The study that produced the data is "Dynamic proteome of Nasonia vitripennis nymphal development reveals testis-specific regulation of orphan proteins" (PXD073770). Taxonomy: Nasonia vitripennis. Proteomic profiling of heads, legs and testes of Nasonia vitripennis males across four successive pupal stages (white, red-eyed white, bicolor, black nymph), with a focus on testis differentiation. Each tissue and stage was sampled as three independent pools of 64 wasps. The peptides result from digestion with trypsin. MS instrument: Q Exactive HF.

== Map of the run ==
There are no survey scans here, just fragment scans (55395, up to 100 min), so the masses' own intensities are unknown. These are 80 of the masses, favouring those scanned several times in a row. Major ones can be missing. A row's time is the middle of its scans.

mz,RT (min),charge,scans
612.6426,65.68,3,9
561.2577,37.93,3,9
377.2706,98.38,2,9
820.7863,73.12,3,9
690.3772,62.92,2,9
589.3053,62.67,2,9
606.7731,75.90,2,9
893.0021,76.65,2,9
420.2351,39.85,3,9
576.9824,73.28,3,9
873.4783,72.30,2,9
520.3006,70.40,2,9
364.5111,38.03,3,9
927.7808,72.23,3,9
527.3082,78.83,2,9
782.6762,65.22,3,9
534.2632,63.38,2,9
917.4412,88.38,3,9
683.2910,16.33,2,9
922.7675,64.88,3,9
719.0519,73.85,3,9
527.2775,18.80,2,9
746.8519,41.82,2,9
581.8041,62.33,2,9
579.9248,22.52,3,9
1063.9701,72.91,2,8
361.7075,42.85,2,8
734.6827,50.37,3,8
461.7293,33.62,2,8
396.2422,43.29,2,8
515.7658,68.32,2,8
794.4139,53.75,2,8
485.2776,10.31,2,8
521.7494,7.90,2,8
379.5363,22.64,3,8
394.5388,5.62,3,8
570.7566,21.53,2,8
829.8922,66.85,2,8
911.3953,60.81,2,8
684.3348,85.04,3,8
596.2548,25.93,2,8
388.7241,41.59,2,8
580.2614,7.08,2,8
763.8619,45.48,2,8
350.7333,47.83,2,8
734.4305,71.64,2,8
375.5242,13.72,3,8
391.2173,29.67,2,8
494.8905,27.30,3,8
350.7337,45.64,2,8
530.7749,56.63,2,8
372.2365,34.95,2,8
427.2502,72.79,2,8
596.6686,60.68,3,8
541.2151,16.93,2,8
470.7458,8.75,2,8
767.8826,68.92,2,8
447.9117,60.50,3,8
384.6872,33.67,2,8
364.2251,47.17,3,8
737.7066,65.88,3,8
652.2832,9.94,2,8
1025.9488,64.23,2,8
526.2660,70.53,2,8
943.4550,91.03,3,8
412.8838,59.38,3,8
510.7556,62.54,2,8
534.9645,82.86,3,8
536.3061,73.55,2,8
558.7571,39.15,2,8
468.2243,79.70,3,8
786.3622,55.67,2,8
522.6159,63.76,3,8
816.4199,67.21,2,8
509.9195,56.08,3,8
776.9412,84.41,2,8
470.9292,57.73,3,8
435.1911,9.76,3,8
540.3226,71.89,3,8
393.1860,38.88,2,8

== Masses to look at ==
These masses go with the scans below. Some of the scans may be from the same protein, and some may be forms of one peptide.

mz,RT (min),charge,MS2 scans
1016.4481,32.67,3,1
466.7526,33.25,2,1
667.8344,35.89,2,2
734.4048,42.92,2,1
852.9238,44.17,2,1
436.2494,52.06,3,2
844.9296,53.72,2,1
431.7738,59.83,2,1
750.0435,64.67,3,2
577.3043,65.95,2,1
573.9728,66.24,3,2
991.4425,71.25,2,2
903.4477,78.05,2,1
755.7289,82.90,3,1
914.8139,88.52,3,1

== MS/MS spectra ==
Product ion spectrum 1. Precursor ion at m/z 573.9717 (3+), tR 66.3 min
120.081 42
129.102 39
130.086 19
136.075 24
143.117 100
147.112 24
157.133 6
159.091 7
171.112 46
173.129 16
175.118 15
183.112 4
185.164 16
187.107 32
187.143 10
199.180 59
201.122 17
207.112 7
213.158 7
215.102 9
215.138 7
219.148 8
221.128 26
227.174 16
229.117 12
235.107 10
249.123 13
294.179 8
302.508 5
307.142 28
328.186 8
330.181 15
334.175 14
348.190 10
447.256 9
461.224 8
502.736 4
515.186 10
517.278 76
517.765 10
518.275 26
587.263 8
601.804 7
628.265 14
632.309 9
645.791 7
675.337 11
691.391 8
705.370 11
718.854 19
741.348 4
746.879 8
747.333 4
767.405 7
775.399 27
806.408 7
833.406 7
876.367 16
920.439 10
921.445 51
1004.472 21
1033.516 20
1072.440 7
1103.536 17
Assignment: AVLSFVVKEDDPLC[+57.0215]K [almost certain]
Source protein: m7GpppX diphosphatase (100121865, A0A7M7GFC5)
Peak annotations:
- imm. F, 120.081
- y1-H2O, 129.102
- y1-NH3, 130.086
- a2, 143.117
- y1, 147.112
- b2, 171.112
- internal LS-CO, 173.129
- internal LS-H2O, 183.112
- internal VL-CO, 185.164
- internal LS, 201.122
- internal SF-CO, 207.112
- internal VL, 213.158
- internal SF, 235.107
- y2, 307.142
- internal LSF-H2O, 330.181
- internal SFV, 334.175
- internal LSF, 348.190
- internal VLSF, 447.256
- y8 2+, 502.736
- y4, 517.278
- y10 2+, 601.804
- y5, 632.309
- y11 2+, 675.337
- y12 2+, 718.854
- y6, 747.333
- y13 2+, 775.399
- y7, 876.367
- y8, 1004.472
- y9, 1103.536

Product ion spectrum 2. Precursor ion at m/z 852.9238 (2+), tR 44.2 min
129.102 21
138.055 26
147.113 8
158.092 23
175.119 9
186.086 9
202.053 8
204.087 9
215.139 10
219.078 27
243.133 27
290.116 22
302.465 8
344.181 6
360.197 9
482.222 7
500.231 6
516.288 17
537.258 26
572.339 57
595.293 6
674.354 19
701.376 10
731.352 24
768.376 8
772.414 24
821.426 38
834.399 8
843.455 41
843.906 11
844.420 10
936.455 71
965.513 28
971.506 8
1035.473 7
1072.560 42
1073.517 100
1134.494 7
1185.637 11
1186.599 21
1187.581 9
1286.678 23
Assignment: AM[+15.9949]AETLTQAAEPTNLK [almost certain]
Source protein: Ubiquitin carboxyl-terminal hydrolase MINDY (100121364, A0A7M7G6Z6)
Peak annotations:
- y1-H2O, 129.102
- y1, 147.113
- b2, 219.078
- b3, 290.116
- y5, 572.339
- y6, 701.376
- y7, 772.414
- y8, 843.455
- precursor-H2O 2+, 843.906
- precursor-NH3 2+, 844.420
- y9, 971.506
- y10, 1072.560
- y11, 1185.637
- y12, 1286.678
Looks chimeric with: LETSSIHDFSAGVANR (2+, m/z 852.42): y1 175.119, b2 243.133, b3 344.181, y3 360.197, y5 516.288, y7 674.354, y8 821.426

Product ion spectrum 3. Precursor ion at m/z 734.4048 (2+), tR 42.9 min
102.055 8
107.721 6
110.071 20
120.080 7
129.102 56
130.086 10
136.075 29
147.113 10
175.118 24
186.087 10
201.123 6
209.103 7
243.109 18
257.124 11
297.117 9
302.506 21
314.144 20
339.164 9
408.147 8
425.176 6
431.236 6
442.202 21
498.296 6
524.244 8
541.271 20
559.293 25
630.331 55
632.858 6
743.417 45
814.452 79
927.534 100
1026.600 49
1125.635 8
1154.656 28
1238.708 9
Assignment: ANQQVLALAQQQR [almost certain]
Source protein: Ubiquitin-like domain-containing protein (A0A7M7QH44)
Peak annotations:
- y1, 175.118
- b2, 186.087
- internal NQ, 243.109
- internal QQ, 257.124
- b3-NH3, 297.117
- b3, 314.144
- b4-NH3, 425.176
- y3, 431.236
- b4, 442.202
- b5-NH3, 524.244
- b5, 541.271
- y4, 559.293
- y5, 630.331
- y6, 743.417
- y7, 814.452
- y8, 927.534
- y9, 1026.600
- y10, 1154.656

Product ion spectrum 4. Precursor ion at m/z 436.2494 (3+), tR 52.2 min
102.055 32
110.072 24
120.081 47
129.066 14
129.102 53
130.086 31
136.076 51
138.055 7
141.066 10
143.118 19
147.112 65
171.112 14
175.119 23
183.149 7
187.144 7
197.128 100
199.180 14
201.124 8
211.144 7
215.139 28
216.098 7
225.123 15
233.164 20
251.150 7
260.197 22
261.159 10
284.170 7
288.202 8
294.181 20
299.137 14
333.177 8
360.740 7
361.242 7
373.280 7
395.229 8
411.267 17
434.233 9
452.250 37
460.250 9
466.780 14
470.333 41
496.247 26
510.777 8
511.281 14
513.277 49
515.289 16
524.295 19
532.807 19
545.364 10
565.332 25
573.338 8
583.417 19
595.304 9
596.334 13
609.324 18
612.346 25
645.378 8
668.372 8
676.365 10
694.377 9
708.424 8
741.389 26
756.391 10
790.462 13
Assignment: ELNETHLPLLK [almost certain]
Source protein: m7GpppX diphosphatase (100121865, A0A7M7GFC5)
Peak annotations:
- a1, 102.055
- imm. H, 110.072
- y1-H2O, 129.102
- y1-NH3, 130.086
- y1, 147.112
- y3 2+, 187.144
- a2, 215.139
- b2-H2O, 225.123
- y2, 260.197
- y6 2+, 360.740
- y3, 373.280
- y7 2+, 411.267
- y8-H2O 2+, 466.780
- y4, 470.333
- y9-NH3 2+, 524.295
- y9 2+, 532.807
- y5, 583.417
Looks chimeric with: QRLDVELGTFK (3+, m/z 435.91): y2 294.181, y3 395.229, y4 452.250, b4 513.277, y5 565.332, b5 612.346, y6 694.377, b6 741.389

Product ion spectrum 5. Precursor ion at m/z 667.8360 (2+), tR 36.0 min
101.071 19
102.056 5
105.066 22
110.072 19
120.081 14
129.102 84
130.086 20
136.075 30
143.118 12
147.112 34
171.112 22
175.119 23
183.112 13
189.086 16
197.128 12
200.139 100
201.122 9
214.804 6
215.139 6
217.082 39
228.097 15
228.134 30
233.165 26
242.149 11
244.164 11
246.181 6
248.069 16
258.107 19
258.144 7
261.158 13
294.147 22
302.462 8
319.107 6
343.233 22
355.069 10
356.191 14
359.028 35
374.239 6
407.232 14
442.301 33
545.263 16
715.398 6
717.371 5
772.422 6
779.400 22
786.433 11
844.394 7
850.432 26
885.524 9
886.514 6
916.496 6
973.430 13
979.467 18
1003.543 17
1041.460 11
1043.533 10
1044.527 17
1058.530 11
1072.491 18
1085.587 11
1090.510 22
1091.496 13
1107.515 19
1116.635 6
Assignment: NIQEAGTDVIM[+15.9949]K [almost certain]
Source protein: m7GpppX diphosphatase (100121865, A0A7M7GFC5)
Peak annotations:
- imm. Q, 101.071
- imm. E, 102.056
- y1-H2O, 129.102
- y1-NH3, 130.086
- y1, 147.112
- a2, 200.139
- b2, 228.134
- internal EAG, 258.107
- y2, 294.147
- y3-CH4SO, 343.233
- b3, 356.191
- y3, 407.232
- y4-CH4SO, 442.301
- y10-H2O 2+, 545.263
- y7-CH4SO, 715.398
- y7, 779.400
- y8-CH4SO, 786.433
- y8, 850.432
- y9, 979.467
- y10-CH4SO, 1043.533
- y10-NH3, 1090.510

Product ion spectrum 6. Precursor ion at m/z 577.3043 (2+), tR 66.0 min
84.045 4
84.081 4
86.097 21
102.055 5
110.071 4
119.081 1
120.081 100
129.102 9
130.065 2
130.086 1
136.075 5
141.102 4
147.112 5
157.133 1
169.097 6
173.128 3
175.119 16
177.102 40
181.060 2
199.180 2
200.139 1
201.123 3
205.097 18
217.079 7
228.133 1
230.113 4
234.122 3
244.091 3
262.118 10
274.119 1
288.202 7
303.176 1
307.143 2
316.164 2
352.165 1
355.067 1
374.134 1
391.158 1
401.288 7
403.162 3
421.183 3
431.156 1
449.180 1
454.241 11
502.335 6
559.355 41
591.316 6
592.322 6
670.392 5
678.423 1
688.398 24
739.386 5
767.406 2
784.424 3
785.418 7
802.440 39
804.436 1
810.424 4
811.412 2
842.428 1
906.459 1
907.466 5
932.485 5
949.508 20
Assignment: GFFNEGTIIR [almost certain]
Source protein: m7GpppX diphosphatase (100121865, A0A7M7GFC5)
Peak annotations:
- imm. E-H2O, 84.045
- imm. L/I, 86.097
- imm. E, 102.055
- imm. F, 120.081
- y1, 175.119
- a2, 177.102
- b2, 205.097
- internal FN-CO, 234.122
- internal NE, 244.091
- internal FN, 262.118
- y2, 288.202
- b3, 352.165
- internal FNE, 391.158
- y3, 401.288
- b4-NH3, 449.180
- y4, 502.335
- y5, 559.355
- y6-H2O, 670.392
- y6, 688.398
- y7-H2O, 784.424
- y7-NH3, 785.418
- y7, 802.440
- y8-NH3, 932.485
- y8, 949.508

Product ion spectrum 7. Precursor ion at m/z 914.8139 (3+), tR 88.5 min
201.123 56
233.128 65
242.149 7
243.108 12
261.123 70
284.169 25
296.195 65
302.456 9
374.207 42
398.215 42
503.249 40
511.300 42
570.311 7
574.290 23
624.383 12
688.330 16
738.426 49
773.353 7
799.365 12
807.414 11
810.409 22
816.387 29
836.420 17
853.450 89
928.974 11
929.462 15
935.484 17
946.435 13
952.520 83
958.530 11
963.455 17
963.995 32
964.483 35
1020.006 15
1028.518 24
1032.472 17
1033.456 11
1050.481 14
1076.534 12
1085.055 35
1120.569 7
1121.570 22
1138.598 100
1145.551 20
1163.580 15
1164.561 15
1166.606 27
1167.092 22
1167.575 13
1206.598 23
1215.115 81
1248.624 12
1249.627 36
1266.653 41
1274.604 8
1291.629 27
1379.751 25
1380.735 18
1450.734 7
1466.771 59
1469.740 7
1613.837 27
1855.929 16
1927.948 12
Assignment: VTLPYLEANQFSLQWVDNILNHK [almost certain]
Source protein: m7GpppX diphosphatase (100121865, A0A7M7GFC5)
Peak annotations:
- b2, 201.123
- internal PY-CO, 233.128
- internal LQ, 242.149
- internal NQ, 243.108
- internal PY, 261.123
- y2, 284.169
- b3-H2O, 296.195
- internal LPY, 374.207
- y3, 398.215
- internal PYLE, 503.249
- y4, 511.300
- internal PYLEA, 574.290
- y5, 624.383
- internal PYLEAN, 688.330
- y6, 738.426
- y13 2+, 807.414
- y20 3+, 810.409
- y7-NH3, 836.420
- y7, 853.450
- y8-NH3, 935.484
- y8, 952.520
- y16 2+, 963.995
- y17-NH3 2+, 1020.006
- y17 2+, 1028.518
- y18-NH3 2+, 1076.534
- y18 2+, 1085.055
- y9-NH3, 1121.570
- y9, 1138.598
- y19 2+, 1166.606
- y20-NH3 2+, 1206.598
- y20 2+, 1215.115
- y10-NH3, 1249.627
- y10, 1266.653
- y11, 1379.751
- y12, 1466.771
- y13, 1613.837
- y15, 1855.929

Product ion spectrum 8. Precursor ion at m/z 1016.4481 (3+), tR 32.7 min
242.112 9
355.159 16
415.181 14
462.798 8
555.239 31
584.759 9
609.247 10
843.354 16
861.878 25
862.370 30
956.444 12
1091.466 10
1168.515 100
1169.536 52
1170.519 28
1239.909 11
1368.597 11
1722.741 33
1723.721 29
Assignment: TTTETETTTASAEPEQAEPDISDNNEHK picked at isotope +1 [about even]
Source protein: Ubiquitin-like domain-containing protein (A0A7M7QH44), if the peptide is right
Peak annotations:
- internal PEQ, 355.159
- b4-H2O, 415.181
- internal PEQAE, 555.239
- y10 2+, 584.759
- y7, 843.354
- y15 2+, 861.878
- y8, 956.444
- y20 2+, 1091.466
- y10, 1168.515
- y12, 1368.597
- y15, 1722.741

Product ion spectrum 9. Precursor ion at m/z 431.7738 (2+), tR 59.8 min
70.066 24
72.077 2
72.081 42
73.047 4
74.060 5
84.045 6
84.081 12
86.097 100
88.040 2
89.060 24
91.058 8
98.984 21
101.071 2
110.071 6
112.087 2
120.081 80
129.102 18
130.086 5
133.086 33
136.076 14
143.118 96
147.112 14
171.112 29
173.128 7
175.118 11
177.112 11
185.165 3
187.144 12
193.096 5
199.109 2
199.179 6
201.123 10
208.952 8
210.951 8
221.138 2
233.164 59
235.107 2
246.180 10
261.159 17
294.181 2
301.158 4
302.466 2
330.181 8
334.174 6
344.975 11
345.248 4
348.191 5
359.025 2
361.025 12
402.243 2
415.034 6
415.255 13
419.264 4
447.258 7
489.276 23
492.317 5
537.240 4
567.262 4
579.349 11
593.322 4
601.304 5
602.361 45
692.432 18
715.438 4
Compared with scan 1, this peptide measures about 857.36 Da lighter. Recurring here: that scan's b2 and y1. Shifted by that mass: that scan's y9 to 246.180 (y2 here).
Assignment: AVLSFVVK [almost certain]
Source protein: m7GpppX diphosphatase (100121865, A0A7M7GFC5)
Peak annotations:
- imm. V, 72.081
- imm. K-NH3, 84.081
- imm. L/I, 86.097
- imm. F, 120.081
- y1-H2O, 129.102
- y1-NH3, 130.086
- a2, 143.118
- y1, 147.112
- b2, 171.112
- internal LS-CO, 173.128
- internal LS, 201.123
- internal SF, 235.107
- y2, 246.180
- internal LSF-H2O, 330.181
- internal SFV, 334.174
- y3, 345.248
- internal LSF, 348.191
- internal VLSF, 447.258
- y4, 492.317
- y5, 579.349
- y6, 692.432

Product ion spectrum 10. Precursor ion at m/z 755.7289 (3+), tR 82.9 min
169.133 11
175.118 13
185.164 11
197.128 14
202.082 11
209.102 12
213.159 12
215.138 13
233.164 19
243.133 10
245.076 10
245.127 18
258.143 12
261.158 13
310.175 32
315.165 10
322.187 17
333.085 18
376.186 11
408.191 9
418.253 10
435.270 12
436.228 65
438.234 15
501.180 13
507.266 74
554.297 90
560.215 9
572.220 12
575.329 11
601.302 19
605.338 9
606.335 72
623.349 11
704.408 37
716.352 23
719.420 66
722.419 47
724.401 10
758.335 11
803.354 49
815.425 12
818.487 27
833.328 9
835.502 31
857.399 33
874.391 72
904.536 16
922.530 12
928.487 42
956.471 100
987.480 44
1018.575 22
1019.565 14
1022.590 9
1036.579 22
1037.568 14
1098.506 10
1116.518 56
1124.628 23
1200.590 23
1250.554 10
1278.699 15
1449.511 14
Assignment: AHLLSTVISNIEIASDYYQK [almost certain]
Source protein: m7GpppX diphosphatase (100121865, A0A7M7GFC5)
Peak annotations:
- b2, 209.102
- y2-NH3, 258.143
- internal ISN, 315.165
- b3, 322.187
- b8 2+, 418.253
- b4, 435.270
- y3, 438.234
- b11 2+, 575.329
- y4, 601.302
- b6-H2O, 605.338
- b6, 623.349
- b7-H2O, 704.408
- b7, 722.419
- y6, 803.354
- b8, 835.502
- y7, 874.391
- b9, 922.530
- y8, 987.480
- b10, 1036.579
- y9-H2O, 1098.506
- y9, 1116.518
- b12, 1278.699
Looks chimeric with: DGC[+57.0215]LNC[+57.0215]IEENDEVLVAGFGR (3+, m/z 756.34): y1 175.118, b3 333.085, y4 436.228, y5 507.266, b5 560.215, y6 606.335, y7 719.420, y8 818.487, b7 833.328, b12 1449.511

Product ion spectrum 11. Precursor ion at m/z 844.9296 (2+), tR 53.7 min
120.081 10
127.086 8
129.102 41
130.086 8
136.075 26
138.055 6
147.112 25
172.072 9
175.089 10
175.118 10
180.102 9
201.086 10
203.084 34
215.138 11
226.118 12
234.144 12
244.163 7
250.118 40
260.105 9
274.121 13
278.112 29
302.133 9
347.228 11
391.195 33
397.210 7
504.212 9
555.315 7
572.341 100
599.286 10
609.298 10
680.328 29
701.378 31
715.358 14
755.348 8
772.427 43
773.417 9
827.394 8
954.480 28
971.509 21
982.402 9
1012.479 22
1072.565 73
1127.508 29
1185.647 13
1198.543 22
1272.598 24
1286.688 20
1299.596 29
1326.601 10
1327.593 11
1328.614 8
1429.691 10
Compared with scan 2, this peptide measures about 15.99 Da lighter. The peaks in common include scan 2's y1, y5, y6, y7, y9, y10, y11 and y12. Shifted by that mass: scan 2's b2 to 203.084, b3 to 274.121.
Assignment: AMAETLTQAAEPTNLK [almost certain]
Source protein: Ubiquitin carboxyl-terminal hydrolase MINDY (100121364, A0A7M7G6Z6)
Peak annotations:
- y1-H2O, 129.102
- y1-NH3, 130.086
- y1, 147.112
- a2, 175.089
- internal AE, 201.086
- b2, 203.084
- internal TL, 215.138
- b3, 274.121
- internal AET, 302.133
- b5, 504.212
- y5-NH3, 555.315
- y5, 572.341
- b6-H2O, 599.286
- y6, 701.378
- y7, 772.427
- y9-NH3, 954.480
- y9, 971.509
- y10, 1072.565
- y11, 1185.647
- y12, 1286.688
- b14, 1429.691
Looks chimeric with: NYLTADGQFAYQNGK (2+, m/z 845.40): b2 278.112, b3 391.195, y5 609.298, y9 1012.479, y10 1127.508, y11 1198.543, y12 1299.596

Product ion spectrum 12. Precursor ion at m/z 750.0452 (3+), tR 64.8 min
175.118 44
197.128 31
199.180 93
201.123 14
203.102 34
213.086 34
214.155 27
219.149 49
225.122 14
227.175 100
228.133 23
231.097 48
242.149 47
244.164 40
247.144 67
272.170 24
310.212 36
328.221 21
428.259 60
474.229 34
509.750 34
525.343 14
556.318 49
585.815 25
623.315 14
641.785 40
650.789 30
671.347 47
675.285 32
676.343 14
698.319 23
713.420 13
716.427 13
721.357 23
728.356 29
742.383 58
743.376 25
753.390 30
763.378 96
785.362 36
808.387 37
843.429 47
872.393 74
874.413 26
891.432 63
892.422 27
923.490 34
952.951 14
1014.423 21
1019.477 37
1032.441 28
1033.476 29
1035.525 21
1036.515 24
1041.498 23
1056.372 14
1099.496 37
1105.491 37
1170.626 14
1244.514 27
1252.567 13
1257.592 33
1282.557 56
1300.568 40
Assignment: QLEASVHEAALNLSSFQM[+15.9949]TR [highly likely]
Source protein: m7GpppX diphosphatase (100121865, A0A7M7GFC5)
Peak annotations:
- y1, 175.118
- y3-H2O 2+, 203.102
- a2, 214.155
- b2-NH3, 225.122
- b2, 242.149
- b9-H2O 2+, 474.229
- b10-H2O 2+, 509.750
- b12-H2O 2+, 623.315
- y5, 698.319
- y6-CH4SO, 721.357
- y6, 785.362
- y7, 872.393
- b10-NH3, 1019.477
- y9-CH4SO, 1035.525
- b10, 1036.515

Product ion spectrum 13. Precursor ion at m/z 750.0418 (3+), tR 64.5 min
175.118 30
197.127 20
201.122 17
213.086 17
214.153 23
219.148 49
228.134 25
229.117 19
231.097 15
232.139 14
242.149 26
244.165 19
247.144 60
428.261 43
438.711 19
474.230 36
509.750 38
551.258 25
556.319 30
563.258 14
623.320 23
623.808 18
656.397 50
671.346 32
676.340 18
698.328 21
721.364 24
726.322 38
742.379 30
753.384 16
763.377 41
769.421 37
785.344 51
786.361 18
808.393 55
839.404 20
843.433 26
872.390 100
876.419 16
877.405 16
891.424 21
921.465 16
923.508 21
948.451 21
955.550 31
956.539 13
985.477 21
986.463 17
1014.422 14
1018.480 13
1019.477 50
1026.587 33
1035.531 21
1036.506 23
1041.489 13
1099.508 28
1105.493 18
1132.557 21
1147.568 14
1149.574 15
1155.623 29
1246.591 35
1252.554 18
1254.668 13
Same precursor as scan 12 and at about the same time. Shared peaks include scan 12's b2, b10, y1, y5 and y7.
Assignment: QLEASVHEAALNLSSFQM[+15.9949]TR [highly likely]
Source protein: m7GpppX diphosphatase (100121865, A0A7M7GFC5)
Peak annotations:
- y1, 175.118
- a2, 214.153
- b2, 242.149
- b8-H2O 2+, 438.711
- b9-H2O 2+, 474.230
- b10-H2O 2+, 509.750
- y4, 551.258
- b12-H2O 2+, 623.320
- b12-NH3 2+, 623.808
- y5, 698.328
- y6-CH4SO, 721.364
- y7-CH4SO, 808.393
- y7, 872.390
- b8-H2O, 876.419
- b8-NH3, 877.405
- y8, 985.477
- b10-H2O, 1018.480
- b10-NH3, 1019.477
- b10, 1036.506
- y9, 1099.508
- b11-NH3, 1132.557
- b11, 1149.574
- b12-NH3, 1246.591

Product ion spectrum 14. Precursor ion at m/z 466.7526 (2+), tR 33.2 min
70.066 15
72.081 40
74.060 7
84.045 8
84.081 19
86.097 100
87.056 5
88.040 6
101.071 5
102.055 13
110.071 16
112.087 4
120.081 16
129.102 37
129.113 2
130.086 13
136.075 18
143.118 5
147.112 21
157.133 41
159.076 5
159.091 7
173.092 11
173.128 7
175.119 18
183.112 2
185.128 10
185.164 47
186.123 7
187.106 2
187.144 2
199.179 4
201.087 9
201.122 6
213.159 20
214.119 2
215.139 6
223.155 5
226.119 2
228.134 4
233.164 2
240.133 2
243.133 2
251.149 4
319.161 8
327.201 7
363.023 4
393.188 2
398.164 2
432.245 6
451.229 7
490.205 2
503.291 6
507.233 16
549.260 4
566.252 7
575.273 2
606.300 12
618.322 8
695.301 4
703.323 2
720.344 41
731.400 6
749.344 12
Assignment: VLNVNSMR [almost certain]
Source protein: m7GpppX diphosphatase (100121865, A0A7M7GFC5)
Peak annotations:
- imm. V, 72.081
- imm. L/I, 86.097
- imm. N, 87.056
- imm. R-NH3, 112.087
- imm. R, 129.113
- y1, 175.119
- a2, 185.164
- internal NV-CO, 186.123
- b2, 213.159
- internal NV, 214.119
- internal LN, 228.134
- b3, 327.201
- y3, 393.188
- y4-NH3, 490.205
- y4, 507.233
- y5, 606.300
- y6-NH3, 703.323
- y6, 720.344

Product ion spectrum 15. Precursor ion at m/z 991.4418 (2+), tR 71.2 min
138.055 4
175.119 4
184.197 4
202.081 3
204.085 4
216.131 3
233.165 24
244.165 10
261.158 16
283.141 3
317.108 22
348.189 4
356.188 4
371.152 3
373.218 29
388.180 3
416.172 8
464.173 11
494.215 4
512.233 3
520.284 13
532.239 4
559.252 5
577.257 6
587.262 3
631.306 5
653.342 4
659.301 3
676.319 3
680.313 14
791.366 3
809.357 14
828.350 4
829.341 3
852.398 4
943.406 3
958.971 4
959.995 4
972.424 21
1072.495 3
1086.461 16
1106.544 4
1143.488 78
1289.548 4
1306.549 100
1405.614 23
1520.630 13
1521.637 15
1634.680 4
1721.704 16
Assignment: LFSNDVYGNYEC[+57.0215]FPTR [almost certain]
Source protein: m7GpppX diphosphatase (100121865, A0A7M7GFC5)
Peak annotations:
- y1, 175.119
- internal SN, 202.081
- a2, 233.165
- b2, 261.158
- internal SND, 317.108
- b3, 348.189
- y3-NH3, 356.188
- y3, 373.218
- internal SNDV, 416.172
- internal FSND, 464.173
- y4, 520.284
- b5-H2O, 559.252
- b5, 577.257
- b6-NH3, 659.301
- b6, 676.319
- y5, 680.313
- y6, 809.357
- y7, 972.424
- y8, 1086.461
- y9, 1143.488
- y10, 1306.549
- y11, 1405.614
- y12, 1520.630
- y12 isotope, 1521.637
- y13, 1634.680
- y14, 1721.704

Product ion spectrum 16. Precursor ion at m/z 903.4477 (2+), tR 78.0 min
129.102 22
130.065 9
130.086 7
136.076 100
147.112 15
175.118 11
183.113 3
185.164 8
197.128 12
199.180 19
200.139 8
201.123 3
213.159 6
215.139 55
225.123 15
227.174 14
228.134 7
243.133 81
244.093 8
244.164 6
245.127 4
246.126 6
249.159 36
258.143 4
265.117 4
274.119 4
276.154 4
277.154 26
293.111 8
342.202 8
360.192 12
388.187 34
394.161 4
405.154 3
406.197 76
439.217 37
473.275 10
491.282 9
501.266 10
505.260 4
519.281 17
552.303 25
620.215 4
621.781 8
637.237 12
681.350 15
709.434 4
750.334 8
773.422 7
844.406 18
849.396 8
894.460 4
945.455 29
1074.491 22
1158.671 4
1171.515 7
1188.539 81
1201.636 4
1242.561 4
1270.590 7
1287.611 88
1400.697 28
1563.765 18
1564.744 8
Assignment: ELYIVNETYEIYEK [almost certain]
Source protein: m7GpppX diphosphatase (100121865, A0A7M7GFC5)
Peak annotations:
- y1-H2O, 129.102
- y1-NH3, 130.086
- imm. Y, 136.076
- y1, 147.112
- internal IV-CO, 185.164
- internal IV, 213.159
- a2, 215.139
- b2-H2O, 225.123
- b2, 243.133
- internal NE, 244.093
- internal LY-CO, 249.159
- y2-H2O, 258.143
- internal TY, 265.117
- y2, 276.154
- internal LY, 277.154
- internal YE, 293.111
- b3-H2O, 388.187
- internal ETY, 394.161
- b3, 406.197
- y3, 439.217
- a4, 491.282
- b4-H2O, 501.266
- b4, 519.281
- y4, 552.303
- y5, 681.350
- y6, 844.406
- y7, 945.455
- y8, 1074.491
- y9-NH3, 1171.515
- y9, 1188.539
- y10-NH3, 1270.590
- y10, 1287.611
- y11, 1400.697
- y12, 1563.765

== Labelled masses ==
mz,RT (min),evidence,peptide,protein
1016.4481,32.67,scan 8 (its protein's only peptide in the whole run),TTTETETTTASAEPEQAEPDISDNNEHK picked at isotope +1 (uncertain),"Ubiquitin-like domain-containing protein (A0A7M7QH44), if the peptide is right (rests on one peptide)"
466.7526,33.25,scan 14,VLNVNSMR,m7GpppX diphosphatase (A0A7M7GFC5)
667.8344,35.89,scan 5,NIQEAGTDVIM[+15.9949]K,m7GpppX diphosphatase (A0A7M7GFC5)
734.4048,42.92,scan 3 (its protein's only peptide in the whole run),ANQQVLALAQQQR,Ubiquitin-like domain-containing protein (A0A7M7QH44) (rests on one peptide)
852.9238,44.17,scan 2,AM[+15.9949]AETLTQAAEPTNLK,Ubiquitin carboxyl-terminal hydrolase MINDY (A0A7M7G6Z6)
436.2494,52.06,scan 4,ELNETHLPLLK,m7GpppX diphosphatase (A0A7M7GFC5)
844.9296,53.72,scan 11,AMAETLTQAAEPTNLK,Ubiquitin carboxyl-terminal hydrolase MINDY (A0A7M7G6Z6)
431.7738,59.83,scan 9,AVLSFVVK,m7GpppX diphosphatase (A0A7M7GFC5)
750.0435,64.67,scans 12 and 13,QLEASVHEAALNLSSFQM[+15.9949]TR,m7GpppX diphosphatase (A0A7M7GFC5)
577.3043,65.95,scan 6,GFFNEGTIIR,m7GpppX diphosphatase (A0A7M7GFC5)
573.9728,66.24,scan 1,AVLSFVVKEDDPLC[+57.0215]K,m7GpppX diphosphatase (A0A7M7GFC5)
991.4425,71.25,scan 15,LFSNDVYGNYEC[+57.0215]FPTR,m7GpppX diphosphatase (A0A7M7GFC5)
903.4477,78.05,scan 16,ELYIVNETYEIYEK,m7GpppX diphosphatase (A0A7M7GFC5)
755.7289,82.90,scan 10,AHLLSTVISNIEIASDYYQK,m7GpppX diphosphatase (A0A7M7GFC5)
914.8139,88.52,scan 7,VTLPYLEANQFSLQWVDNILNHK,m7GpppX diphosphatase (A0A7M7GFC5)

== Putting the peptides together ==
- Scans 1, 4, 5, 6, 7, 9, 10, 12, 13, 14, 15 and 16: 11 peptides of m7GpppX diphosphatase (100121865, A0A7M7GFC5). These scans cover residues 36-63, 98-107, 109-124, 149-185, 232-254 and 295-329 of its 346 residues.